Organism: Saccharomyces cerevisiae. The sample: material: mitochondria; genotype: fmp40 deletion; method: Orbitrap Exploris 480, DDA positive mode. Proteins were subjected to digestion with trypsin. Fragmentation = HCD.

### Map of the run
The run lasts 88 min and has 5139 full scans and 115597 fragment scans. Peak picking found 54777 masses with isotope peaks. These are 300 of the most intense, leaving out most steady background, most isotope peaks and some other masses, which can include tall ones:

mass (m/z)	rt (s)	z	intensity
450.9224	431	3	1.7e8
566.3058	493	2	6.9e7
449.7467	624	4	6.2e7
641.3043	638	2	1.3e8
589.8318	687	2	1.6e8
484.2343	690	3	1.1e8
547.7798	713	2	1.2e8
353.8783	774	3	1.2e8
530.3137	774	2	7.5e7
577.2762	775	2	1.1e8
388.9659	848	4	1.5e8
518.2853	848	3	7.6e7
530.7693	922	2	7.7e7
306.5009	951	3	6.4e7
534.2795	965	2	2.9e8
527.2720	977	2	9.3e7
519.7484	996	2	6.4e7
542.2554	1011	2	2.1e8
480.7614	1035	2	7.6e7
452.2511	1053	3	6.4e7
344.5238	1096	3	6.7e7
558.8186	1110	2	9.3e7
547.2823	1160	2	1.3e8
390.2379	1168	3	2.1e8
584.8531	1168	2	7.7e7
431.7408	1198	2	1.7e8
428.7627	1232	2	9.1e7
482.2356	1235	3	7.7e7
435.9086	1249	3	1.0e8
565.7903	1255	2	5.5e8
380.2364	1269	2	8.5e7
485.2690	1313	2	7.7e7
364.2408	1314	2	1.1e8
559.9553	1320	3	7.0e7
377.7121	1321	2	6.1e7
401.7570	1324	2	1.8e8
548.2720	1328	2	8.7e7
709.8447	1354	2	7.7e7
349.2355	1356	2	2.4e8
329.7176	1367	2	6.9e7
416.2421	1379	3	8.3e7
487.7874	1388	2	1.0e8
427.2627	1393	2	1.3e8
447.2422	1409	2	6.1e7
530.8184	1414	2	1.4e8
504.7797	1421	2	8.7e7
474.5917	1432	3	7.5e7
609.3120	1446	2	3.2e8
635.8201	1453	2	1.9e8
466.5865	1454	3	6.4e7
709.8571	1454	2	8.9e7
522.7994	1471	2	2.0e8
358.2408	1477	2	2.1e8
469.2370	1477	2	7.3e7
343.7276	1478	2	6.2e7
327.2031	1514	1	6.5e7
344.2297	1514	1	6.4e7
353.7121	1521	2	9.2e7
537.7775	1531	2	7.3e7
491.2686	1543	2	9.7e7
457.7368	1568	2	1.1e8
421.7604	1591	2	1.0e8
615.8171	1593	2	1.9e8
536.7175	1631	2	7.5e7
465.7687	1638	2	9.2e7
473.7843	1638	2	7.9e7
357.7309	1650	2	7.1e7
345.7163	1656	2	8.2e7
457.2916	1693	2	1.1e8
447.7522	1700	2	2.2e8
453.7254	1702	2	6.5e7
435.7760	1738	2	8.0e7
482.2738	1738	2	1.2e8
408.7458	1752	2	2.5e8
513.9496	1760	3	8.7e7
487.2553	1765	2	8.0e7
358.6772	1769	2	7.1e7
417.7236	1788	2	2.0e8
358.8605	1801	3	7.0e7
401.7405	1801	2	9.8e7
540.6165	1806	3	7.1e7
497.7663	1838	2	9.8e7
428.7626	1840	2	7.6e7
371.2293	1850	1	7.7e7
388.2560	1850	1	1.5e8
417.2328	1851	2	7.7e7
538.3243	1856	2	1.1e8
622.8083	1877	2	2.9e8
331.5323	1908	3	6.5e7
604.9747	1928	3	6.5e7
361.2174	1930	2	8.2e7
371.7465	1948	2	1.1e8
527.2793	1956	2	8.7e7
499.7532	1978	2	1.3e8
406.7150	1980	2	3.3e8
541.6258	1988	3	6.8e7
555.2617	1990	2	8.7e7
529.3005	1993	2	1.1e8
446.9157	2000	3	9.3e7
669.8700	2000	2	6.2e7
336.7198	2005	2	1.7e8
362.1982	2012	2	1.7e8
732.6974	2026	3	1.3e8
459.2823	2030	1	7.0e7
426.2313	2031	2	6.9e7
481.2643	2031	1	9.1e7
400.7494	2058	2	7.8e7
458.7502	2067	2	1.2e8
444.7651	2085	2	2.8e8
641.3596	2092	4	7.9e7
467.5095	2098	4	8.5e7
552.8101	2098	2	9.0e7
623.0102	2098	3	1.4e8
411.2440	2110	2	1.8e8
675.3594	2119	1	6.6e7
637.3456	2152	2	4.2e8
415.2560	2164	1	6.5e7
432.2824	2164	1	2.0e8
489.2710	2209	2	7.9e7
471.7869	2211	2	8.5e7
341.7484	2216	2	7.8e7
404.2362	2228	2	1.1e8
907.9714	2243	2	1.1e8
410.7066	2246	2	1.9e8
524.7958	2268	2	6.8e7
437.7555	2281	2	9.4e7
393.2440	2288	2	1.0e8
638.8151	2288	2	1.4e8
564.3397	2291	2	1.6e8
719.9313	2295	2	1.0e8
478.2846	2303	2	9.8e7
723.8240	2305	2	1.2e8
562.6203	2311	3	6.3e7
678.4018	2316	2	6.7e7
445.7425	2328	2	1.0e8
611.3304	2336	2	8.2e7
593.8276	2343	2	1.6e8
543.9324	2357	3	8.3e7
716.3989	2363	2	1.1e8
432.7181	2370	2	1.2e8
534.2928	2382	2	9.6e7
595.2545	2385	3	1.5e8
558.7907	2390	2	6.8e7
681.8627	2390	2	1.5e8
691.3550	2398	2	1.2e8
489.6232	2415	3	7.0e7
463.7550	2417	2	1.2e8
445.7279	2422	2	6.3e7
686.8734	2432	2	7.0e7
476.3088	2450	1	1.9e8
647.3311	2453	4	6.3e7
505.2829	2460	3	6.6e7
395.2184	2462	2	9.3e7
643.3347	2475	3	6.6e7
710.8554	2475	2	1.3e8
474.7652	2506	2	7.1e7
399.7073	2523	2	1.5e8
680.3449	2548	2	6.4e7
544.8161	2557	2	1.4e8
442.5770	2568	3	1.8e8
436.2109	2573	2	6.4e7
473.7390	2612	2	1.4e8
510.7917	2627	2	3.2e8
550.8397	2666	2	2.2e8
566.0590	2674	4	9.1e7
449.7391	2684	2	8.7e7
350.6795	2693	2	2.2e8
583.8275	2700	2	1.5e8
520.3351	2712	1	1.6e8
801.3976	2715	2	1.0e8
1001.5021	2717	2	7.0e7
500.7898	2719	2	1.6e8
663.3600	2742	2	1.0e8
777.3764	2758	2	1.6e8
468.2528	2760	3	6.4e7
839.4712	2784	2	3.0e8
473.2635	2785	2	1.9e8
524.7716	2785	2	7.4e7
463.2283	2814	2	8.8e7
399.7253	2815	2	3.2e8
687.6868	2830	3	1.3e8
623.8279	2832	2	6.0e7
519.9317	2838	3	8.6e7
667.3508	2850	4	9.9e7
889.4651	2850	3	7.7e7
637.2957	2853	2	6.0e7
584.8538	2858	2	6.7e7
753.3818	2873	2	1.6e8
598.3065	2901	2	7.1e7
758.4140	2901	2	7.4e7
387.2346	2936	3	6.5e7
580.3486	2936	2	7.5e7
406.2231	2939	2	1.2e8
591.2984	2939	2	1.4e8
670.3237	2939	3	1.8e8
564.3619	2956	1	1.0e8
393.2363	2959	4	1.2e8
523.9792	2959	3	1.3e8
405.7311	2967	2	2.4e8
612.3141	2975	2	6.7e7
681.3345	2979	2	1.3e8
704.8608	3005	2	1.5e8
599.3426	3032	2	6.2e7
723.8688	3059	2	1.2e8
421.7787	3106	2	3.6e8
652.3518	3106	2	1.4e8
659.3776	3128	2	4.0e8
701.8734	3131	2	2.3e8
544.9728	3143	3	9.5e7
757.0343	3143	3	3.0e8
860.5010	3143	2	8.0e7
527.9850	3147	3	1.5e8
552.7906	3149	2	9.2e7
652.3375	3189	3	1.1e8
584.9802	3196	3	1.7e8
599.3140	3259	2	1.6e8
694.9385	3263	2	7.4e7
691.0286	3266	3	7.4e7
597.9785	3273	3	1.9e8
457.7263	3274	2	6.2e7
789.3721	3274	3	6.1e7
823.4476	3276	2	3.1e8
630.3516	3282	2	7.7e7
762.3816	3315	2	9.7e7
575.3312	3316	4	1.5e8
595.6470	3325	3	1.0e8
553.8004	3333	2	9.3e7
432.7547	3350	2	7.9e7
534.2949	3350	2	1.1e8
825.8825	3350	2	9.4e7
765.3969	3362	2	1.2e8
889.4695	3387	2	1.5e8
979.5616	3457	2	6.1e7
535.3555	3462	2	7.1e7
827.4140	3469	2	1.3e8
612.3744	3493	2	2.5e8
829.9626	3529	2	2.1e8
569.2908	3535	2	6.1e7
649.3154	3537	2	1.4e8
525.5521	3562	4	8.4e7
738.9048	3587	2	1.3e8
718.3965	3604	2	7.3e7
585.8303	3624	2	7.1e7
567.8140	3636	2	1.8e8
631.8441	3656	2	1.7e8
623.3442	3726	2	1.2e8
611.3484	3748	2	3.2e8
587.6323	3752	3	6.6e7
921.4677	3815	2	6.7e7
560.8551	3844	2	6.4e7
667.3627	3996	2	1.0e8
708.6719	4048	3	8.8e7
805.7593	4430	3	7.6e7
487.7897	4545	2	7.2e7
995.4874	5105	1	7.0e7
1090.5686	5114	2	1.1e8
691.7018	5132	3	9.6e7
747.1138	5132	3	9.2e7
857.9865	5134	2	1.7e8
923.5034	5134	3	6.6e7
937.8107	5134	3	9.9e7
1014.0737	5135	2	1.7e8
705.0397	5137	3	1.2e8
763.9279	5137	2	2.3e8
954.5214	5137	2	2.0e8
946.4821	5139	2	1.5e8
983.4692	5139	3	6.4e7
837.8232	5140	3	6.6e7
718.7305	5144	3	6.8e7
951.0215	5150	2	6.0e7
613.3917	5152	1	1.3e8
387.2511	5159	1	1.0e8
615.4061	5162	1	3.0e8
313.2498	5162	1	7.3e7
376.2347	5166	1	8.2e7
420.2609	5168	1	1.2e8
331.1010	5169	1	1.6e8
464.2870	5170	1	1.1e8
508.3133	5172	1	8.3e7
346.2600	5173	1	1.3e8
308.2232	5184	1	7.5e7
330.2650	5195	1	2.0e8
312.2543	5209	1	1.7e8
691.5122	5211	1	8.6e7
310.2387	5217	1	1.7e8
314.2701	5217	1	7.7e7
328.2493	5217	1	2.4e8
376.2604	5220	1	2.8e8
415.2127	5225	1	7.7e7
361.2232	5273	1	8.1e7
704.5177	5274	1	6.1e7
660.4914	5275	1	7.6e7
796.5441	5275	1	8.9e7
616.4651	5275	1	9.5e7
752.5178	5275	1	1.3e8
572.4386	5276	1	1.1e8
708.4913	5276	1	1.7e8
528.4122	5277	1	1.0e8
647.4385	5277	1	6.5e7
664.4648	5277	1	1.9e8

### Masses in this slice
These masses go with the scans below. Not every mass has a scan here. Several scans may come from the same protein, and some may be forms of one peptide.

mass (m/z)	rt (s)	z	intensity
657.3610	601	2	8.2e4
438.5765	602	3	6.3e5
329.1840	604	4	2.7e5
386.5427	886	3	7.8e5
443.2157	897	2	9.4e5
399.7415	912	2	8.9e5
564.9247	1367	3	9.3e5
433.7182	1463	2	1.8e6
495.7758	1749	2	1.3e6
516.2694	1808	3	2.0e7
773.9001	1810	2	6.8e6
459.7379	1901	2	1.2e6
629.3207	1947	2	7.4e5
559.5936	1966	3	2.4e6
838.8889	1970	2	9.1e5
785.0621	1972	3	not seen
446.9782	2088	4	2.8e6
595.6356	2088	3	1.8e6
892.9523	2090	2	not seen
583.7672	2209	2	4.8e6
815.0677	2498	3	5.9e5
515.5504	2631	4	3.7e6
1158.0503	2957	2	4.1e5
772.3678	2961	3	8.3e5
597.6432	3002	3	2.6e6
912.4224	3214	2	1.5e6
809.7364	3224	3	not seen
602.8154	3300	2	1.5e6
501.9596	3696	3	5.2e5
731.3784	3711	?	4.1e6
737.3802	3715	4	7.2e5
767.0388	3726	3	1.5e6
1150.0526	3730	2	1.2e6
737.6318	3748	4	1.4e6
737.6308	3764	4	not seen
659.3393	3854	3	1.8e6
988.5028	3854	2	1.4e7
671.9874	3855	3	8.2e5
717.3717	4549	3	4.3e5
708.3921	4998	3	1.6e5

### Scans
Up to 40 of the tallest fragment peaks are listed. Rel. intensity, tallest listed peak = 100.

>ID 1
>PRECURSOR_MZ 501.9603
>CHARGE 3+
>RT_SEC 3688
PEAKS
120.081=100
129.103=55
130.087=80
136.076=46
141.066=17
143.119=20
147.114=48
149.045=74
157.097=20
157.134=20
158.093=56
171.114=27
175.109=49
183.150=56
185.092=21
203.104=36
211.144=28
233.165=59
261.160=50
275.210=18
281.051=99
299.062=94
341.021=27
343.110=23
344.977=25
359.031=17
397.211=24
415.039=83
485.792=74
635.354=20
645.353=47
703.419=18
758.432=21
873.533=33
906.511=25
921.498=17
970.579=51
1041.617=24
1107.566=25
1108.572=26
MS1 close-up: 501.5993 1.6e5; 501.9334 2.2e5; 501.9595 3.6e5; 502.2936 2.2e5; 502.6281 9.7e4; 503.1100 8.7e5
Rank 1: TTFLAPGLEWIKK
Est. probability: 99%
Fragment ions: 120.081 is imm(F); 129.103 is y1-H2O; 130.087 is y1-NH3; 147.114 is y1; 175.109 is a2; 185.092 is b2-H2O; 203.104 is b2; 275.210 is y2; 397.211 is int(PGLE); 485.792 is y8++; 703.419 is y5; 873.533 is y7; 970.579 is y8; 1041.617 is y9

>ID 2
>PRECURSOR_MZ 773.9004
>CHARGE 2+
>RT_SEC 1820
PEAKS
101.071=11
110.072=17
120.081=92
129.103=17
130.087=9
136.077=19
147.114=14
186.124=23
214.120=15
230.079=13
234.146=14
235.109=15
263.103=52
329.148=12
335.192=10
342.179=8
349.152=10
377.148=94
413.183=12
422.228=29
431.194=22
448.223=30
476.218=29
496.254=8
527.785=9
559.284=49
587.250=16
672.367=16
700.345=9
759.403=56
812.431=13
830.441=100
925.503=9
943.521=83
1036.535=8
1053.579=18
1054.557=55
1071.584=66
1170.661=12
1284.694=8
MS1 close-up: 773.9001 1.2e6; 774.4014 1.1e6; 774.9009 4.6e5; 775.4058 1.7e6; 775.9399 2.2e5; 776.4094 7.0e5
Rank 1: FDNVQLASLHSTSK
Est. probability: 99%
Fragment ions: 101.071 is imm(Q); 110.072 is imm(H); 120.081 is imm(F); 129.103 is y1-H2O; 130.087 is y1-NH3; 147.114 is y1; 186.124 is int(NV-CO); 214.120 is int(NV); 230.079 is int(DN); 234.146 is y2; 235.109 is a2; 263.103 is b2; 329.148 is int(DNV); 335.192 is y3; 342.179 is int(NVQ); 349.152 is a3; 377.148 is b3; 413.183 is int(HSTS); 422.228 is y4; 448.223 is a4; 476.218 is b4; 527.785 is y10-NH3++; 559.284 is y5; 587.250 is b5-NH3; 672.367 is y6; 759.403 is y7; 812.431 is y8-H2O; 830.441 is y8; 925.503 is y9-H2O; 943.521 is y9; 1053.579 is y10-H2O; 1054.557 is y10-NH3; 1071.584 is y10; 1170.661 is y11; 1284.694 is y12

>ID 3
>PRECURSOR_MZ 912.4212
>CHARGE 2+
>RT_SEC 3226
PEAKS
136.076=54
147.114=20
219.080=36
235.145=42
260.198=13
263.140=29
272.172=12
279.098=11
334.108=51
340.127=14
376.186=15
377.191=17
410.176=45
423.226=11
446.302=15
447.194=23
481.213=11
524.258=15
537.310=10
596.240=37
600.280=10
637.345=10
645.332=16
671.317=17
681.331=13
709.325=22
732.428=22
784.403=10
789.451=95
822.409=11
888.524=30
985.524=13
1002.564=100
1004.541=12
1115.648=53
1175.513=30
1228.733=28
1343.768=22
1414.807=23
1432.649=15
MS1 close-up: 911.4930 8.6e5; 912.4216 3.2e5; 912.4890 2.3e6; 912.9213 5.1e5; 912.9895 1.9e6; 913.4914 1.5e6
Rank 1: YDIGSLGDDTQNSWPR
Est. probability: 90%
Fragment ions: 136.076 is imm(Y); 272.172 is y2; 279.098 is b2; 1175.513 is y10; 1432.649 is y13

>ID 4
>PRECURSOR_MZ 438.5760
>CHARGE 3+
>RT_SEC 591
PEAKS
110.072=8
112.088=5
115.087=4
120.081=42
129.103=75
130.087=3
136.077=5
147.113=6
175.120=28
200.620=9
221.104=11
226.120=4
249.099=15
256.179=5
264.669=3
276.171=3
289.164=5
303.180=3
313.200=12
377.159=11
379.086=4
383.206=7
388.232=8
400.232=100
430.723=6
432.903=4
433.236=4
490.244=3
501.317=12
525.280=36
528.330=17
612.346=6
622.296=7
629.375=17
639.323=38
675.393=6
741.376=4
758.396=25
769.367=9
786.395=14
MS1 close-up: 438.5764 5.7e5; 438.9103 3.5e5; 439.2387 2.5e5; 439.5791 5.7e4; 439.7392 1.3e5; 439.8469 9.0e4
Rank 1: RVGPDNFKPQR
Est. probability: 99%
Fragment ions: 112.088 is imm(R-NH3); 120.081 is imm(F); 175.120 is y1; 200.620 is y3++; 226.120 is int(PQ); 256.179 is b2; 264.669 is y4++; 276.171 is int(FK); 303.180 is y2; 313.200 is b3; 383.206 is y3-NH3; 400.232 is y3; 432.903 is p-NH3+++; 433.236 is p-NH3+++ M+1; 525.280 is b5; 528.330 is y4; 622.296 is b6-NH3; 639.323 is b6; 675.393 is y5; 758.396 is a7; 769.367 is b7-NH3; 786.395 is b7

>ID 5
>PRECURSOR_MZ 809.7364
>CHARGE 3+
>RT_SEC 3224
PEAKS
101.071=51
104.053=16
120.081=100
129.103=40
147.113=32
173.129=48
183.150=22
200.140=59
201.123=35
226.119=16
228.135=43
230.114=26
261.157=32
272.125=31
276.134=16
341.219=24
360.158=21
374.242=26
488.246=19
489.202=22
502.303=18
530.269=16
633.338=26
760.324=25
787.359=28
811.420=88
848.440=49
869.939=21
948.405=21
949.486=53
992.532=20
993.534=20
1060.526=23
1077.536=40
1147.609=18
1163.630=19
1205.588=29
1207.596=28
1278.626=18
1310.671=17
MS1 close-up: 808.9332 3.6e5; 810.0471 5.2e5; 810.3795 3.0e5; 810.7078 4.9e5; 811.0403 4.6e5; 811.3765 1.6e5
Rank 1: SLMEDIGGSVGAYSSSQGVEGIRK
Est. probability: 60%
Fragment ions: 101.071 is imm(Q); 104.053 is imm(M); 129.103 is y1-H2O; 147.113 is y1; 173.129 is a2; 200.140 is y3-NH3++; 201.123 is b2; 869.939 is y18++; 1147.609 is y11; 1310.671 is y12

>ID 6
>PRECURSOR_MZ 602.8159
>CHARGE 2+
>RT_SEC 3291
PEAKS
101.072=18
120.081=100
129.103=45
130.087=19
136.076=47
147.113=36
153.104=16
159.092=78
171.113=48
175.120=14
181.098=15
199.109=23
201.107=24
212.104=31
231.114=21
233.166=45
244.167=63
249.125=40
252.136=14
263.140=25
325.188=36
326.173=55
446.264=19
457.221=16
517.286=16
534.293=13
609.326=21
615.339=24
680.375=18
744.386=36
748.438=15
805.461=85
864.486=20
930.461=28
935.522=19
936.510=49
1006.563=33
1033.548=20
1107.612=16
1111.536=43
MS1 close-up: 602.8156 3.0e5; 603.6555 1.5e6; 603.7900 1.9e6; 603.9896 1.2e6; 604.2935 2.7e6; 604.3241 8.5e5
Rank 1: GNPMGFEIIAR
Est. probability: 99%
Fragment ions: 120.081 is imm(F); 175.120 is y1; 517.286 is y9++; 748.438 is y6; 805.461 is y7; 936.510 is y8; 1033.548 is y9

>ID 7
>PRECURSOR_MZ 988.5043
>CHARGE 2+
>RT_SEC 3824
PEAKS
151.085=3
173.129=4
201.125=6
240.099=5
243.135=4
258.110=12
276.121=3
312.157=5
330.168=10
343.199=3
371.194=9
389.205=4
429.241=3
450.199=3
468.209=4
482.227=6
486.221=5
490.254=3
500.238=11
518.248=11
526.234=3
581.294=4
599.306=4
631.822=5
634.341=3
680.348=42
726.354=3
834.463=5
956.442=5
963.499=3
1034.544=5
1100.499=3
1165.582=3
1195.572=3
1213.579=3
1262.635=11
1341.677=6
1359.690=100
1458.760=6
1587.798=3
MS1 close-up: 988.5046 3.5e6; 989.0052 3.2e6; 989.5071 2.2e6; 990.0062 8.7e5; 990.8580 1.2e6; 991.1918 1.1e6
Rank 1: STSIEVPPMAESLTEGSLK
Est. probability: 99%
Fragment ions: 173.129 is int(SI-CO); 201.125 is int(SI); 243.135 is int(IE); 258.110 is b3-H2O; 276.121 is b3; 312.157 is int(SIE-H2O); 330.168 is int(SIE); 371.194 is b4-H2O; 389.205 is b4; 490.254 is a5; 500.238 is b5-H2O; 518.248 is b5; 526.234 is int(PPMAE); 599.306 is b6-H2O; 631.822 is y12++; 634.341 is y6; 680.348 is y13++; 834.463 is y8; 963.499 is y9; 1034.544 is y10; 1165.582 is y11; 1262.635 is y12; 1341.677 is y13-H2O; 1359.690 is y13; 1458.760 is y14; 1587.798 is y15

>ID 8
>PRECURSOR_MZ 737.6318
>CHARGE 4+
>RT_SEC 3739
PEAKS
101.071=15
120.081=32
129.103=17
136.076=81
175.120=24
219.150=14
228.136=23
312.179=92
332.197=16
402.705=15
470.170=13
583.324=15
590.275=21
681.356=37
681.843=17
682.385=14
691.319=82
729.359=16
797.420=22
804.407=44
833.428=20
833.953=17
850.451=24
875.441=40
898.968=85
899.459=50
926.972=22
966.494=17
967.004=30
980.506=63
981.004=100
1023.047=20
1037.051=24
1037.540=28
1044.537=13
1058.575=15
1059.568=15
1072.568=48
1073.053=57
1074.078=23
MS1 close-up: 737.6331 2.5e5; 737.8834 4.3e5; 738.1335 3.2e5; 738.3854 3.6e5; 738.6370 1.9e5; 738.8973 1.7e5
Rank 1: ERPVTVN[Deamidated]GQIVSRPMMYLALTYDHR
Est. probability: 98%
Fragment ions: 101.071 is imm(Q); 136.076 is imm(Y); 175.120 is y1; 312.179 is y2; 402.705 is y6++; 583.324 is b5; 590.275 is y4; 682.385 is b6; 691.319 is y5; 797.420 is b7; 804.407 is y6; 875.441 is y7; 898.968 is b16++; 926.972 is y15++; 980.506 is b17++; 981.004 is b17++ M+1; 1037.051 is b18++; 1072.568 is b19++

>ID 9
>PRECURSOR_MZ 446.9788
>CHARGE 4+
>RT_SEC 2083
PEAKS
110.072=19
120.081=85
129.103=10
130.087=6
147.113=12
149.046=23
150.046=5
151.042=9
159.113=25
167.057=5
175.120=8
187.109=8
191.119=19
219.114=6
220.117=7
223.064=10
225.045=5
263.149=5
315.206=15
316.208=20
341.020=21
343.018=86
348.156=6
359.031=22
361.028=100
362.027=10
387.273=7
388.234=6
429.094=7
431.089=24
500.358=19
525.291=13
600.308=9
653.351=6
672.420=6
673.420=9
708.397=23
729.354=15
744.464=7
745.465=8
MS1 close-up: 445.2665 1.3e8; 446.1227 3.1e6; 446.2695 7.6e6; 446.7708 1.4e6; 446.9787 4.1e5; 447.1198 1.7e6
Rank 1: LSTFHGNDFLQHVNR
Est. probability: 90%
Fragment ions: 110.072 is imm(H); 120.081 is imm(F); 175.120 is y1; 263.149 is y4++; 388.234 is y3; 525.291 is y4; 600.308 is y10++; 653.351 is y5

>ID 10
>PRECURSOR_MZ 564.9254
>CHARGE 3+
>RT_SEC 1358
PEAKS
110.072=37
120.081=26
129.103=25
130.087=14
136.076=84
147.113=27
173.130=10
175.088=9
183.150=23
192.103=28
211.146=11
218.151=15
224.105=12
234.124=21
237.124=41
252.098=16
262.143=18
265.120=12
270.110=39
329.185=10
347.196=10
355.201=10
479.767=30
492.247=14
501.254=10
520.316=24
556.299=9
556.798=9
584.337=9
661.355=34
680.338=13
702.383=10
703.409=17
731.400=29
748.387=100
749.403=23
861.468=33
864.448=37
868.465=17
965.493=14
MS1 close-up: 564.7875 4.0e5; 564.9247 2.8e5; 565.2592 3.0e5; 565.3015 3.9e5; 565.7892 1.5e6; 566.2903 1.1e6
Rank 1: NFQEDEHIGEVM[Oxidation]TK
Est. probability: 60%
Fragment ions: 110.072 is imm(H); 120.081 is imm(F); 129.103 is y1-H2O; 130.087 is y1-NH3; 147.113 is y1; 234.124 is a2; 680.338 is y6
Probably mixed in: DGPLSTNVEAK/2 at m/z 565.79, with 218.151 is y2; 270.110 is b3; 347.196 is y3; 661.355 is y6; 748.387 is y7; 861.468 is y8

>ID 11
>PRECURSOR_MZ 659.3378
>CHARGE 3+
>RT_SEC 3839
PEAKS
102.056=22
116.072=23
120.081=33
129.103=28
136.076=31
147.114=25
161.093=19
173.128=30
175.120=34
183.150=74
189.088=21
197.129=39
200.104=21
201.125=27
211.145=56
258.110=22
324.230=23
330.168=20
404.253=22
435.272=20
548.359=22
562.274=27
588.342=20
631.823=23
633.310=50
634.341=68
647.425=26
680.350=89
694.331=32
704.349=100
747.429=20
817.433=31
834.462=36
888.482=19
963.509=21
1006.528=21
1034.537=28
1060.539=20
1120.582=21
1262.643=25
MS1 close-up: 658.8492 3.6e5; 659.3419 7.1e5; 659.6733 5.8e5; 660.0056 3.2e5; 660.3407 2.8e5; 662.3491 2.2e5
The same neutral mass as scan 7, at another charge and at about the same time. Shared peaks include scan 7's y6, y8, y9, y10, y12, y12++ and y13++.
Rank 1: STSIEVPPMAESLTEGSLK
Est. probability: 99%
Fragment ions: 102.056 is imm(E); 129.103 is y1-H2O; 147.114 is y1; 161.093 is a2; 189.088 is b2; 258.110 is b3-H2O; 330.168 is int(SIE); 404.253 is y4; 631.823 is y12++; 634.341 is y6; 680.350 is y13++; 747.429 is y7; 817.433 is y8-NH3; 834.462 is y8; 963.509 is y9; 1034.537 is y10; 1262.643 is y12

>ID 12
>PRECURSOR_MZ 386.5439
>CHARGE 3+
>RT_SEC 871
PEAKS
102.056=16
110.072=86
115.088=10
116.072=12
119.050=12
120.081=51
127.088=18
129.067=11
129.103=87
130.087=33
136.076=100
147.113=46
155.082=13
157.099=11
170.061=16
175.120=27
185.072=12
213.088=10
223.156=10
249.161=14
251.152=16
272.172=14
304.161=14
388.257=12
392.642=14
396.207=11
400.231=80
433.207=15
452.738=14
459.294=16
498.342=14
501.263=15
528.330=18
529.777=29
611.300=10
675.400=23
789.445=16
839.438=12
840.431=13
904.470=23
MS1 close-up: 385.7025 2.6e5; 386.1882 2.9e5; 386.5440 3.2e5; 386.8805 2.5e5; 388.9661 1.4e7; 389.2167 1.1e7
Against scan 4, the neutral mass is about 156.10 Da lighter. Recurring here: scan 4's y1, y3, y4 and y5. Shifted by that mass: that scan's b3 to 157.099 (b2 here).
Rank 1: VGPDNFKPQR
Est. probability: 99%
Fragment ions: 120.081 is imm(F); 127.088 is int(GP-CO); 129.103 is a2; 155.082 is int(GP); 157.099 is b2; 175.120 is y1; 213.088 is int(PD); 400.231 is y3; 452.738 is y7++; 501.263 is y8++; 528.330 is y4; 529.777 is y9++; 675.400 is y5; 789.445 is y6; 904.470 is y7

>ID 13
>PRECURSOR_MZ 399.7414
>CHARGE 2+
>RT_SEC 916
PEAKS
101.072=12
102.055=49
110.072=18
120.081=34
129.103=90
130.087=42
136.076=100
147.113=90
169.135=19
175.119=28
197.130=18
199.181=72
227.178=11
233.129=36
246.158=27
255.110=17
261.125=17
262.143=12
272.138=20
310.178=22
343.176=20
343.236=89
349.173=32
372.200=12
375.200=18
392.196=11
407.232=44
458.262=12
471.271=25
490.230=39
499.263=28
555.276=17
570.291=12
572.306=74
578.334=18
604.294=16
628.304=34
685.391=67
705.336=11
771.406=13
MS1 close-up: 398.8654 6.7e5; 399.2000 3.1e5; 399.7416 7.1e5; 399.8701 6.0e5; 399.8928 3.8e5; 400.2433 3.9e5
Rank 1: IINDPVK
Est. probability: 99%
Fragment ions: 129.103 is y1-H2O; 130.087 is y1-NH3; 147.113 is y1; 199.181 is a2; 227.178 is b2; 343.236 is y3; 458.262 is y4; 555.276 is y5-NH3; 572.306 is y5; 685.391 is y6

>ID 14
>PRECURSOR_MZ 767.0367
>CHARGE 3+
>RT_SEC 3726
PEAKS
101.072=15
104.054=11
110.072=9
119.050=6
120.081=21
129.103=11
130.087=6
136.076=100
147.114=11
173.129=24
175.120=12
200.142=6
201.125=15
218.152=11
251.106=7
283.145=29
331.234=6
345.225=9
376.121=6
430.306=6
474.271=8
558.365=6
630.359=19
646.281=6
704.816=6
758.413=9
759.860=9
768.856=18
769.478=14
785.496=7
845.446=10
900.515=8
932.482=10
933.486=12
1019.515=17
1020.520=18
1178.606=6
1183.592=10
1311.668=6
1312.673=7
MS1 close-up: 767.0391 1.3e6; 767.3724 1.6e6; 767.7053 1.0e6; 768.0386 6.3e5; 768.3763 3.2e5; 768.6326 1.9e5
Rank 1: SLMEDIGGSVGAYSSSQGVEGIR
Est. probability: 90%
Fragment ions: 101.072 is imm(Q); 104.054 is imm(M); 136.076 is imm(Y); 173.129 is a2; 175.120 is y1; 201.125 is b2; 251.106 is int(YS); 345.225 is y3; 376.121 is int(MED); 474.271 is y4; 630.359 is y6; 758.413 is y7; 768.856 is y16-NH3++; 845.446 is y8; 932.482 is y9; 933.486 is y9 M+1; 1019.515 is y10; 1020.520 is y10 M+1

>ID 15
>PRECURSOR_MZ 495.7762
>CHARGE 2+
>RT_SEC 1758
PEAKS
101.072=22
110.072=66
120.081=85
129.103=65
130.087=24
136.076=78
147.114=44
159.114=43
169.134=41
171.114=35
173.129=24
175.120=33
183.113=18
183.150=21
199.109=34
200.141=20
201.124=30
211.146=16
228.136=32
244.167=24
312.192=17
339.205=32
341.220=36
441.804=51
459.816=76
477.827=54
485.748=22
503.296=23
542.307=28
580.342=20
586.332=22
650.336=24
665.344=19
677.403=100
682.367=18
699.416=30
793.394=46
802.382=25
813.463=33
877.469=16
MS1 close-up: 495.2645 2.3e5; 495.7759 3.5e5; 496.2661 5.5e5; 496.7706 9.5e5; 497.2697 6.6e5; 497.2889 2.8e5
Rank 1: INIM[Oxidation]TNLR
Est. probability: 90%
Fragment ions: 175.120 is y1; 200.141 is a2; 228.136 is b2; 341.220 is b3; 503.296 is y4; 586.332 is y5-CH4SO; 650.336 is y5; 699.416 is y6-CH4SO; 813.463 is y7-CH4SO; 877.469 is y7

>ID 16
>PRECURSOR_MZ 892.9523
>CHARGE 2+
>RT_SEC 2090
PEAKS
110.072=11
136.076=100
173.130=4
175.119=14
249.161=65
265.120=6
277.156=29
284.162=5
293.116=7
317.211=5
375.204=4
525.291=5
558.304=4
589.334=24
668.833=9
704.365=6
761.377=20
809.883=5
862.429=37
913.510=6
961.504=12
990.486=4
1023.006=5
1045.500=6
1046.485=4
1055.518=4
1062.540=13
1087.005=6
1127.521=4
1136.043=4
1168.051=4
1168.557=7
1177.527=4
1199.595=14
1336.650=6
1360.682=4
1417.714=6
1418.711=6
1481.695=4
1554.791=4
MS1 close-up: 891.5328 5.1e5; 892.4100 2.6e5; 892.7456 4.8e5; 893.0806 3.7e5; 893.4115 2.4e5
Rank 1: LSTFHGNDFLQHVNR
Est. probability: 90%
Fragment ions: 110.072 is imm(H); 173.130 is a2; 175.119 is y1; 284.162 is b3-H2O; 525.291 is y4; 668.833 is y11++; 913.510 is y7; 1199.595 is y10; 1336.650 is y11

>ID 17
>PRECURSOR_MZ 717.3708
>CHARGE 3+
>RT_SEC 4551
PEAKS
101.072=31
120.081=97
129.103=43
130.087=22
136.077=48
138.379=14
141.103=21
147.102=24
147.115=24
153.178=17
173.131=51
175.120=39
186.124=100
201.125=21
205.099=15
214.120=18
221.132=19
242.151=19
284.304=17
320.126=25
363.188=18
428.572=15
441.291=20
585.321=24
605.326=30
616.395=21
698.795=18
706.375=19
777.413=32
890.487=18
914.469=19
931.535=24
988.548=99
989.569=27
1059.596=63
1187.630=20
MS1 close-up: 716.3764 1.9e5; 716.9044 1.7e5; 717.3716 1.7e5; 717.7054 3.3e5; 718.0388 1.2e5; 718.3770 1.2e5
Rank 1: NVGDFIKEDELLATIETDK
Est. probability: 90%
Fragment ions: 120.081 is imm(F); 129.103 is y1-H2O; 130.087 is y1-NH3; 147.115 is y1; 186.124 is a2; 214.120 is b2; 320.126 is int(GDF); 363.188 is y3; 605.326 is y5; 706.375 is y6; 777.413 is y7; 890.487 is y8

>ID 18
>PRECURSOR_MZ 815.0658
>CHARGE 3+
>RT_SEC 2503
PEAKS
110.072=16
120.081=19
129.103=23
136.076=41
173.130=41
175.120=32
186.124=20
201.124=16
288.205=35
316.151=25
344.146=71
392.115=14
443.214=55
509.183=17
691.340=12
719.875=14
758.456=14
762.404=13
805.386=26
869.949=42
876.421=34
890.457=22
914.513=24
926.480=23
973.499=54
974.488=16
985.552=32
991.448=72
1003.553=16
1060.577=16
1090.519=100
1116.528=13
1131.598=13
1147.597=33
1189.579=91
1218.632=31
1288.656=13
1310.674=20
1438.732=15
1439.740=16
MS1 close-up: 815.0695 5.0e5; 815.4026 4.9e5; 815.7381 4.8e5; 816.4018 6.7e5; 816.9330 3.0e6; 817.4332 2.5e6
Rank 1: SLM[Oxidation]EDIGGSVGAYSSSQGVEGIRK
Est. probability: 90%
Fragment ions: 129.103 is y1-H2O; 136.076 is imm(Y); 173.130 is a2; 201.124 is b2; 392.115 is int(M[Oxidation]ED); 719.875 is y14++; 758.456 is y7; 869.949 is y18++; 926.480 is y19++; 1060.577 is y10; 1147.597 is y11; 1310.674 is y12; 1438.732 is y14; 1439.740 is y14 M+1

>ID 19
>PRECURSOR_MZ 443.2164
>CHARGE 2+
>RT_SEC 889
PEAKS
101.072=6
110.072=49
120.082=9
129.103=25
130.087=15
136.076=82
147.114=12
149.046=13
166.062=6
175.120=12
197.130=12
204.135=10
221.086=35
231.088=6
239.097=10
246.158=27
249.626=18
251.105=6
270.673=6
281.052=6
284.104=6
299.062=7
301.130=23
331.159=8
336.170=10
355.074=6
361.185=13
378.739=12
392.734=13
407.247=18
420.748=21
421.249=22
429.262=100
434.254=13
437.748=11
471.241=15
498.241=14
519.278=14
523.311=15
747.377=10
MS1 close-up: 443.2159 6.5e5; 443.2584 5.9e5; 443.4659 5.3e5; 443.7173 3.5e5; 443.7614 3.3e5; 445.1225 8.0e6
Rank 1: [Gln->pyro-Glu]-QIYHDAR
Est. probability: 99%
Fragment ions: 101.072 is imm(Q); 110.072 is imm(H); 136.076 is imm(Y); 175.120 is y1; 197.130 is a2; 246.158 is y2; 249.626 is y4++; 331.159 is y5++; 361.185 is y3; 498.241 is y4

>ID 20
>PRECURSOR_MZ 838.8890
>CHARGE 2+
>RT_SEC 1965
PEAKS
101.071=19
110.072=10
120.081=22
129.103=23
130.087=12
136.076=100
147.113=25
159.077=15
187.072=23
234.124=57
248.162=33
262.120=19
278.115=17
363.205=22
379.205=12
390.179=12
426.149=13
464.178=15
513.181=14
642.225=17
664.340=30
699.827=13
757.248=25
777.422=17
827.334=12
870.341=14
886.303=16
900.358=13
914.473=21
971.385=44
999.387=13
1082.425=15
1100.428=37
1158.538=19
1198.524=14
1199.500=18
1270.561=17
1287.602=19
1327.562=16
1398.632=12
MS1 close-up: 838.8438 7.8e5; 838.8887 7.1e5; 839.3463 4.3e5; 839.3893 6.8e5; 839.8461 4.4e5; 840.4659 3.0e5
Rank 1: NFQEDEHIGEVMTK
Est. probability: 99%
Fragment ions: 101.071 is imm(Q); 110.072 is imm(H); 120.081 is imm(F); 129.103 is y1-H2O; 130.087 is y1-NH3; 147.113 is y1; 159.077 is int(GE-CO); 187.072 is int(GE); 234.124 is a2; 248.162 is y2; 262.120 is b2; 379.205 is y3; 390.179 is b3; 664.340 is y6; 699.827 is y12-NH3++; 777.422 is y7; 900.358 is b7; 914.473 is y8; 1158.538 is y10; 1199.500 is b10; 1270.561 is y11-NH3; 1287.602 is y11; 1398.632 is y12-NH3

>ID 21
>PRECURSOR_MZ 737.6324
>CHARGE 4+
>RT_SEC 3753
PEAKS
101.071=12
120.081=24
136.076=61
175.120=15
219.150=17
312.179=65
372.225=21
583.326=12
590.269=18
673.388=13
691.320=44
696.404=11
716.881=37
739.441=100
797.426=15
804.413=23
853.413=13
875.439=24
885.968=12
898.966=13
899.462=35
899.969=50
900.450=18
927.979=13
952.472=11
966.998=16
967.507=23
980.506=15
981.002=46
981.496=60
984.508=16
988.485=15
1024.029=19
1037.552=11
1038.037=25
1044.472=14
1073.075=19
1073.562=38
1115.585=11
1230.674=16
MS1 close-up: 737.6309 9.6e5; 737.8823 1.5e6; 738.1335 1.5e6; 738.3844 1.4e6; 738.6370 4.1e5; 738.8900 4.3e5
Rank 1: ERPVTVN[Deamidated]GQIVSRPMMYLALTYDHR
Est. probability: 40%
Fragment ions: 101.071 is imm(Q); 136.076 is imm(Y); 175.120 is y1; 312.179 is y2; 583.326 is b5; 590.269 is y4; 691.320 is y5; 797.426 is b7; 804.413 is y6; 875.439 is y7; 898.966 is b16++; 980.506 is b17++

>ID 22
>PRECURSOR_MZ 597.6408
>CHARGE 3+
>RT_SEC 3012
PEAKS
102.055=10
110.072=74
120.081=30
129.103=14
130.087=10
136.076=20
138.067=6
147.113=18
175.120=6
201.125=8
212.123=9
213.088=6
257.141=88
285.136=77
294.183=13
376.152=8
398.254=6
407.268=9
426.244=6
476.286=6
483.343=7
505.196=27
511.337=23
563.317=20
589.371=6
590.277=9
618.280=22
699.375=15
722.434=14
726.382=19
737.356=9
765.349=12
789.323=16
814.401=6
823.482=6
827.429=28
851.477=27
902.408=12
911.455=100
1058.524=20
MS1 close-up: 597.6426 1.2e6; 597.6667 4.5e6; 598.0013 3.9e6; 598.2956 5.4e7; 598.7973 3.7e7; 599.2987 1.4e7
Rank 1: QITLRPENFPDEFGK
Est. probability: 60%
Fragment ions: 102.055 is imm(E); 120.081 is imm(F); 129.103 is y1-H2O; 130.087 is y1-NH3; 147.113 is y1; 590.277 is y10++; 814.401 is b14-NH3++

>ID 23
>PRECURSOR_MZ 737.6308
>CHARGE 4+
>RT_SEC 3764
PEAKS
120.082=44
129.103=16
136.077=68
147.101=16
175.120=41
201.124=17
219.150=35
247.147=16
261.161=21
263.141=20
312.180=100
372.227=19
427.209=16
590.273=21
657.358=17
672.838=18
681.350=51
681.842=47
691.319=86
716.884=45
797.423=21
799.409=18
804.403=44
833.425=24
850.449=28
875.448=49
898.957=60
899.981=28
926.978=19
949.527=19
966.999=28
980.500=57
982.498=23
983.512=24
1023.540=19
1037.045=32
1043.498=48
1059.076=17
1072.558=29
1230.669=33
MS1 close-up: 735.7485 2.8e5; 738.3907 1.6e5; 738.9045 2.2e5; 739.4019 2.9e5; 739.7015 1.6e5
The same precursor as scan 8 and at about the same time. Recurring here: scan 8's b19++, y1, y2, y4, y5, y6, y7 and y15++.
Rank 1: ERPVTVN[Deamidated]GQIVSRPMMYLALTYDHR
Est. probability: 90%
Fragment ions: 136.077 is imm(Y); 175.120 is y1; 201.124 is int(VT); 312.180 is y2; 427.209 is y3; 590.273 is y4; 691.319 is y5; 797.423 is b7; 804.403 is y6; 875.448 is y7; 898.957 is b16++; 926.978 is y15++; 980.500 is b17++; 982.498 is b9; 983.512 is y16++; 1037.045 is b18++; 1072.558 is b19++

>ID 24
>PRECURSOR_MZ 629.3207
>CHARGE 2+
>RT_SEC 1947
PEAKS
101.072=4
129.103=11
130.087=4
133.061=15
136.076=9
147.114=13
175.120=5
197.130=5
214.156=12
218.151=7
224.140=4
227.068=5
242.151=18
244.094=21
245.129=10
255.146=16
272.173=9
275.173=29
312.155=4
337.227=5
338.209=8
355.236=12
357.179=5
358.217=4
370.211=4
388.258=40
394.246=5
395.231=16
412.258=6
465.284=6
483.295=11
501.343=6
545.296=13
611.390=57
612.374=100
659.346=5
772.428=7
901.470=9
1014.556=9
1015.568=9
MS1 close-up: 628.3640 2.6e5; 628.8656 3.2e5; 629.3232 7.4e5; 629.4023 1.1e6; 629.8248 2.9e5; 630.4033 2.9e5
Rank 1: DQLELNPDVSK
Est. probability: 99%
Fragment ions: 101.072 is imm(Q); 129.103 is y1-H2O; 130.087 is y1-NH3; 147.114 is y1; 227.068 is b2-NH3; 244.094 is b2; 357.179 is b3; 545.296 is y5; 659.346 is y6; 772.428 is y7; 901.470 is y8; 1014.556 is y9; 1015.568 is y9 M+1

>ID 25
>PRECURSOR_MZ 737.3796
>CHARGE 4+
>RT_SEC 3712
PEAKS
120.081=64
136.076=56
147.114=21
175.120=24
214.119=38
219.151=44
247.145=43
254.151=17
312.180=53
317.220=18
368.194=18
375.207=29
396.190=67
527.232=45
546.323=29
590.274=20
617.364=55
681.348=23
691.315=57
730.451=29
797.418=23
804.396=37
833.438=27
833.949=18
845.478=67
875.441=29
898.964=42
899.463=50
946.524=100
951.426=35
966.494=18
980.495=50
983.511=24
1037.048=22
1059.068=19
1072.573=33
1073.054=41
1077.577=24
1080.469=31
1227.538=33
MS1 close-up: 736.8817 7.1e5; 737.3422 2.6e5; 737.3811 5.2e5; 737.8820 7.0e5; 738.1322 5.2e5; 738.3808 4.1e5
Relative to scan 23, this peptide measures about 1.00 Da lighter. The peaks in common include that scan's y1, y2, y4, y5, y6, y7 and y16++.
Rank 1: ERPVTVNGQIVSRPMMYLALTYDHR
Est. probability: 90%
Fragment ions: 136.076 is imm(Y); 175.120 is y1; 312.180 is y2; 590.274 is y4; 691.315 is y5; 804.396 is y6; 875.441 is y7; 983.511 is y16++; 1077.577 is b10-NH3

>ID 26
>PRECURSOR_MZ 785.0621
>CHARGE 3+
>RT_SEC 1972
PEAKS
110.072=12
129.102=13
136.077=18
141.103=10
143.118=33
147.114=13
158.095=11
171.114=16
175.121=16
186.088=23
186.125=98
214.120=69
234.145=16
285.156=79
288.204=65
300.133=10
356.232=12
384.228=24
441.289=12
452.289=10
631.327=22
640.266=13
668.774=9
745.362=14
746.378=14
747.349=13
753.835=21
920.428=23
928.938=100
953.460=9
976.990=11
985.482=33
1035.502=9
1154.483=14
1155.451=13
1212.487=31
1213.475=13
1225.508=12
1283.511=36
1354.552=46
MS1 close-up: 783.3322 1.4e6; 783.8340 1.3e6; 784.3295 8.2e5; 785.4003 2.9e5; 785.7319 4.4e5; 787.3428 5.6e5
Rank 1: GINVLPSYRDETASTTQATNSK
Est. probability: 90%
Fragment ions: 129.102 is y1-H2O; 136.077 is imm(Y); 143.118 is a2; 147.114 is y1; 171.114 is b2; 234.145 is y2; 285.156 is b3; 356.232 is a4; 384.228 is b4; 920.428 is y9-NH3; 928.938 is y17++; 985.482 is y18++

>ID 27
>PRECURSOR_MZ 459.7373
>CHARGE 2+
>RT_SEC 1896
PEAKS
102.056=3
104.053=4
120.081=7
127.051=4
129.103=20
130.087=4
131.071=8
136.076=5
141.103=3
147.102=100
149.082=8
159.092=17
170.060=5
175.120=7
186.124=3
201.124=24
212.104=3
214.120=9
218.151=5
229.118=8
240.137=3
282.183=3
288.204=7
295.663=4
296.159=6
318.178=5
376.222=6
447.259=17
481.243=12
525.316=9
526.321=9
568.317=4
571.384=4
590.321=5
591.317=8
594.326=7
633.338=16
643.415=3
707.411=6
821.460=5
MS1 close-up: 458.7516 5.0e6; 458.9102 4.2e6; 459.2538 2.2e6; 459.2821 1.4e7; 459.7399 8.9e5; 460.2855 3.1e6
Rank 1: GDLWASAAK
Est. probability: 90%
Fragment ions: 129.103 is y1-H2O; 130.087 is y1-NH3; 159.092 is imm(W); 201.124 is y2-NH3; 218.151 is y2; 376.222 is y4; 447.259 is y5; 633.338 is y6

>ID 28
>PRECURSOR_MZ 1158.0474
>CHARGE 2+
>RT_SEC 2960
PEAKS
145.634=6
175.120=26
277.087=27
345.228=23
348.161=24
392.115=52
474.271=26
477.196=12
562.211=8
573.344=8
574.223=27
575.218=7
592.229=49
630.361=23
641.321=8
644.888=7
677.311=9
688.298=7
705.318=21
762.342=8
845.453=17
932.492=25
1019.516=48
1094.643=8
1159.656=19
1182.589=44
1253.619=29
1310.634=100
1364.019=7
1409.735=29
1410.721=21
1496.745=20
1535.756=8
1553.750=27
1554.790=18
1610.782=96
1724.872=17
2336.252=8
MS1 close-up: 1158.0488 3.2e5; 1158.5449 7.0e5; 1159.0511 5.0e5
Relative to scan 14, the neutral mass is about 15.99 Da heavier. The peaks in common include scan 14's y1, y3, y4, y6, y8, y9 and y10.
Rank 1: SLM[Oxidation]EDIGGSVGAYSSSQGVEGIR
Est. probability: 99%
Fragment ions: 175.120 is y1; 277.087 is int(M[Oxidation]E); 345.228 is y3; 348.161 is b3; 392.115 is int(M[Oxidation]ED); 474.271 is y4; 477.196 is b4; 573.344 is y5; 574.223 is b5-H2O; 592.229 is b5; 630.361 is y6; 641.321 is b6-CH4SO; 705.318 is b6; 762.342 is b7; 845.453 is y8; 932.492 is y9; 1019.516 is y10; 1182.589 is y11; 1253.619 is y12; 1310.634 is y13; 1409.735 is y14; 1496.745 is y15; 1535.756 is y16-H2O; 1553.750 is y16; 1610.782 is y17

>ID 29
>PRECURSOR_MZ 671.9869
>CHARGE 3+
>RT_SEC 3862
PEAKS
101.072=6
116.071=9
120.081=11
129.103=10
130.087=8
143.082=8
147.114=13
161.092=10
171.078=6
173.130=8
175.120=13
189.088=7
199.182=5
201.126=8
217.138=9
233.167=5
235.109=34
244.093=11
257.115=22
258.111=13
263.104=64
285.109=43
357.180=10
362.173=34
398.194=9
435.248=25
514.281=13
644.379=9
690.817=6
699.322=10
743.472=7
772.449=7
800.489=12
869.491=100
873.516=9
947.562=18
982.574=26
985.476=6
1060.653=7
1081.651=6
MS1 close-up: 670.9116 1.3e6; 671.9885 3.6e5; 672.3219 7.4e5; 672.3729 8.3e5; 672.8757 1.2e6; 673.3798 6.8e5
Rank 1: STSIEVPPMAESLTEGSLK with a calcium ion in place of two protons (+37.947 Da); the site is not settled
Est. probability: 40%
Fragment ions: 129.103 is y1-H2O; 130.087 is y1-NH3; 147.114 is y1; 161.092 is a2; 171.078 is b2-H2O; 189.088 is b2; 258.111 is b3-H2O; 690.817 is y13-NH3++; 699.322 is y13++

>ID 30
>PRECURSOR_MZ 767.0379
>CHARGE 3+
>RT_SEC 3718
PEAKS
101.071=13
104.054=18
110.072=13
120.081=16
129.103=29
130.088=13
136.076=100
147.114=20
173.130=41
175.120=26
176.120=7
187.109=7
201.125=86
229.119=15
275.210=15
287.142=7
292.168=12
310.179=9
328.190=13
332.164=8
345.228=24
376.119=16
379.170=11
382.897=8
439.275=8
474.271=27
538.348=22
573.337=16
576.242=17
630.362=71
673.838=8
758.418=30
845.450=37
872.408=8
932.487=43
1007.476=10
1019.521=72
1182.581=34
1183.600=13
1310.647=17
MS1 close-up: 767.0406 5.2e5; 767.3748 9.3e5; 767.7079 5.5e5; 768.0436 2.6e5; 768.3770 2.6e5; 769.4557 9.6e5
The same precursor as scan 14 and at about the same time. Recurring here: scan 14's y1, y3, y4, y6, y7, y8, y9 and y10.
Rank 1: SLMEDIGGSVGAYSSSQGVEGIR
Est. probability: 99%
Fragment ions: 101.071 is imm(Q); 104.054 is imm(M); 136.076 is imm(Y); 173.130 is a2; 175.120 is y1; 187.109 is int(SV); 201.125 is b2; 229.119 is int(DI); 332.164 is b3; 345.228 is y3; 376.119 is int(MED); 474.271 is y4; 573.337 is y5; 576.242 is b5; 630.362 is y6; 758.418 is y7; 845.450 is y8; 932.487 is y9; 1019.521 is y10; 1182.581 is y11; 1310.647 is y13

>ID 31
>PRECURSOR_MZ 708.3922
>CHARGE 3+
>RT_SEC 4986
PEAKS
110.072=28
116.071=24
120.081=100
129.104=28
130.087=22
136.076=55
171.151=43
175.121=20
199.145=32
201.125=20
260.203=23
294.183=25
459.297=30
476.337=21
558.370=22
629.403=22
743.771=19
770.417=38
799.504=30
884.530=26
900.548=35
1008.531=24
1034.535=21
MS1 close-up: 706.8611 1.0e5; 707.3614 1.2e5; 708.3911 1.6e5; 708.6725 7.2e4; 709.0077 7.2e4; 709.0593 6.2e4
Rank 1: unidentified

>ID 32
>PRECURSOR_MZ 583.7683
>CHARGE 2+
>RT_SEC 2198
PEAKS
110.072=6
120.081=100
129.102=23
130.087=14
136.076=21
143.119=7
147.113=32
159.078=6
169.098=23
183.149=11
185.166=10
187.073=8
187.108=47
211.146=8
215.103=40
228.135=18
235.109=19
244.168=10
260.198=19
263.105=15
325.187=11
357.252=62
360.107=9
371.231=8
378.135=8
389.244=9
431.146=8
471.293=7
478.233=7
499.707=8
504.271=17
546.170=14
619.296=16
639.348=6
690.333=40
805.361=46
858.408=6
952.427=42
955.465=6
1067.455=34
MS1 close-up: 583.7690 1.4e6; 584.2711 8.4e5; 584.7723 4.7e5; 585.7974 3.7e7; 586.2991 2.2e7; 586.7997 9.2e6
Rank 1: VDFDADDELK
Est. probability: 99%
Fragment ions: 120.081 is imm(F); 129.102 is y1-H2O; 130.087 is y1-NH3; 147.113 is y1; 159.078 is int(DA-CO); 187.073 is int(DA); 187.108 is a2; 215.103 is b2; 235.109 is int(DF-CO); 260.198 is y2; 263.105 is int(DF); 360.107 is int(DDE); 371.231 is y3-H2O; 389.244 is y3; 431.146 is int(ADDE); 504.271 is y4; 619.296 is y5; 690.333 is y6; 805.361 is y7; 952.427 is y8; 1067.455 is y9

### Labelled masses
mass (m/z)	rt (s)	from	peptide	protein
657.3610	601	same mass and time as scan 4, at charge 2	RVGPDNFKPQR	RSM22
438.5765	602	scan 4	RVGPDNFKPQR	RSM22
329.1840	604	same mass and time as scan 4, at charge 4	RVGPDNFKPQR	RSM22
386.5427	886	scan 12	VGPDNFKPQR	RSM22
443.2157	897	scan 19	[Gln->pyro-Glu]-QIYHDAR	RSM22
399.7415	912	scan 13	IINDPVK	RSM22
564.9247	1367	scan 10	NFQEDEHIGEVM[Oxidation]TK (uncertain)	RSM22, if the peptide is right
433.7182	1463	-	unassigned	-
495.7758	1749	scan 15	INIM[Oxidation]TNLR	RSM22
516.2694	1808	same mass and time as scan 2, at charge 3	FDNVQLASLHSTSK	ALT1
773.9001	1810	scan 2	FDNVQLASLHSTSK	ALT1
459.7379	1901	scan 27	GDLWASAAK	RSM22
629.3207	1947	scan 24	DQLELNPDVSK	RSM22
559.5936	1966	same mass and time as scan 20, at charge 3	NFQEDEHIGEVMTK	RSM22
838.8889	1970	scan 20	NFQEDEHIGEVMTK	RSM22
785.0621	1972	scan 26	GINVLPSYRDETASTTQATNSK	RSM22
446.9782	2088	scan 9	LSTFHGNDFLQHVNR	RSM22
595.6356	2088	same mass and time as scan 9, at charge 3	LSTFHGNDFLQHVNR	RSM22
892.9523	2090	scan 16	LSTFHGNDFLQHVNR	RSM22
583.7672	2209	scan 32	VDFDADDELK	INA22
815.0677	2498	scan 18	SLM[Oxidation]EDIGGSVGAYSSSQGVEGIRK	ALT1
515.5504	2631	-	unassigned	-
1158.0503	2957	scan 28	SLM[Oxidation]EDIGGSVGAYSSSQGVEGIR	ALT1
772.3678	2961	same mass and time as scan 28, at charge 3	SLM[Oxidation]EDIGGSVGAYSSSQGVEGIR	ALT1
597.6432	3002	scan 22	QITLRPENFPDEFGK (uncertain)	RSM22, if the peptide is right
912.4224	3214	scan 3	YDIGSLGDDTQNSWPR	RSM22
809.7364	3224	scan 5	SLMEDIGGSVGAYSSSQGVEGIRK (uncertain)	ALT1, if the peptide is right
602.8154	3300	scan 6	GNPMGFEIIAR	RSM22
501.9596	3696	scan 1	TTFLAPGLEWIKK	ALT1
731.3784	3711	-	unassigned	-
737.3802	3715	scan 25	ERPVTVNGQIVSRPMMYLALTYDHR	KGD2
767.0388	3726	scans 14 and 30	SLMEDIGGSVGAYSSSQGVEGIR	ALT1
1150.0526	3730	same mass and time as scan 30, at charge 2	SLMEDIGGSVGAYSSSQGVEGIR	ALT1
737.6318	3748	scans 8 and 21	ERPVTVN[Deamidated]GQIVSRPMMYLALTYDHR	KGD2
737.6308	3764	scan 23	ERPVTVN[Deamidated]GQIVSRPMMYLALTYDHR	KGD2
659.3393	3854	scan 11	STSIEVPPMAESLTEGSLK	KGD2
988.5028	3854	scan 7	STSIEVPPMAESLTEGSLK	KGD2
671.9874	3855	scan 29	STSIEVPPMAESLTEGSLK with a calcium ion in place of two protons (+37.947 Da); the site is not settled (only a guess)	KGD2, if the peptide is right
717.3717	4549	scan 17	NVGDFIKEDELLATIETDK	KGD2
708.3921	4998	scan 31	unassigned	-

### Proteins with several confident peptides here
- Scans 1, 2, 14, 18, 28 and 30: 4 peptides of Alanine aminotransferase, mitochondrial (ALT1, P52893). These scans cover residues 209-232, 399-412 and 566-578 of its 592 residues. Scan 5 may belong here too.
- Scans 3, 4, 6, 9, 12, 13, 15, 16, 19, 20, 24, 26 and 27: 12 peptides of Ribosome assembly protein RSM22, mitochondrial (RSM22, P36056). These scans cover residues 39-60, 76-86, 153-163, 238-251, 253-260, 312-322, 481-503, 531-537, 542-550 and 613-627 of its 628 residues. Scans 10 and 22 may belong here too.
- Scans 7, 8, 11, 17, 23 and 25: 3 peptides of Dihydrolipoyllysine-residue succinyltransferase component of 2-oxoglutarate dehydrogenase complex, mitochondrial (KGD2, P19262). These scans cover residues 73-91, 96-114 and 412-436 of its 463 residues. Scans 21 and 29 may belong here too.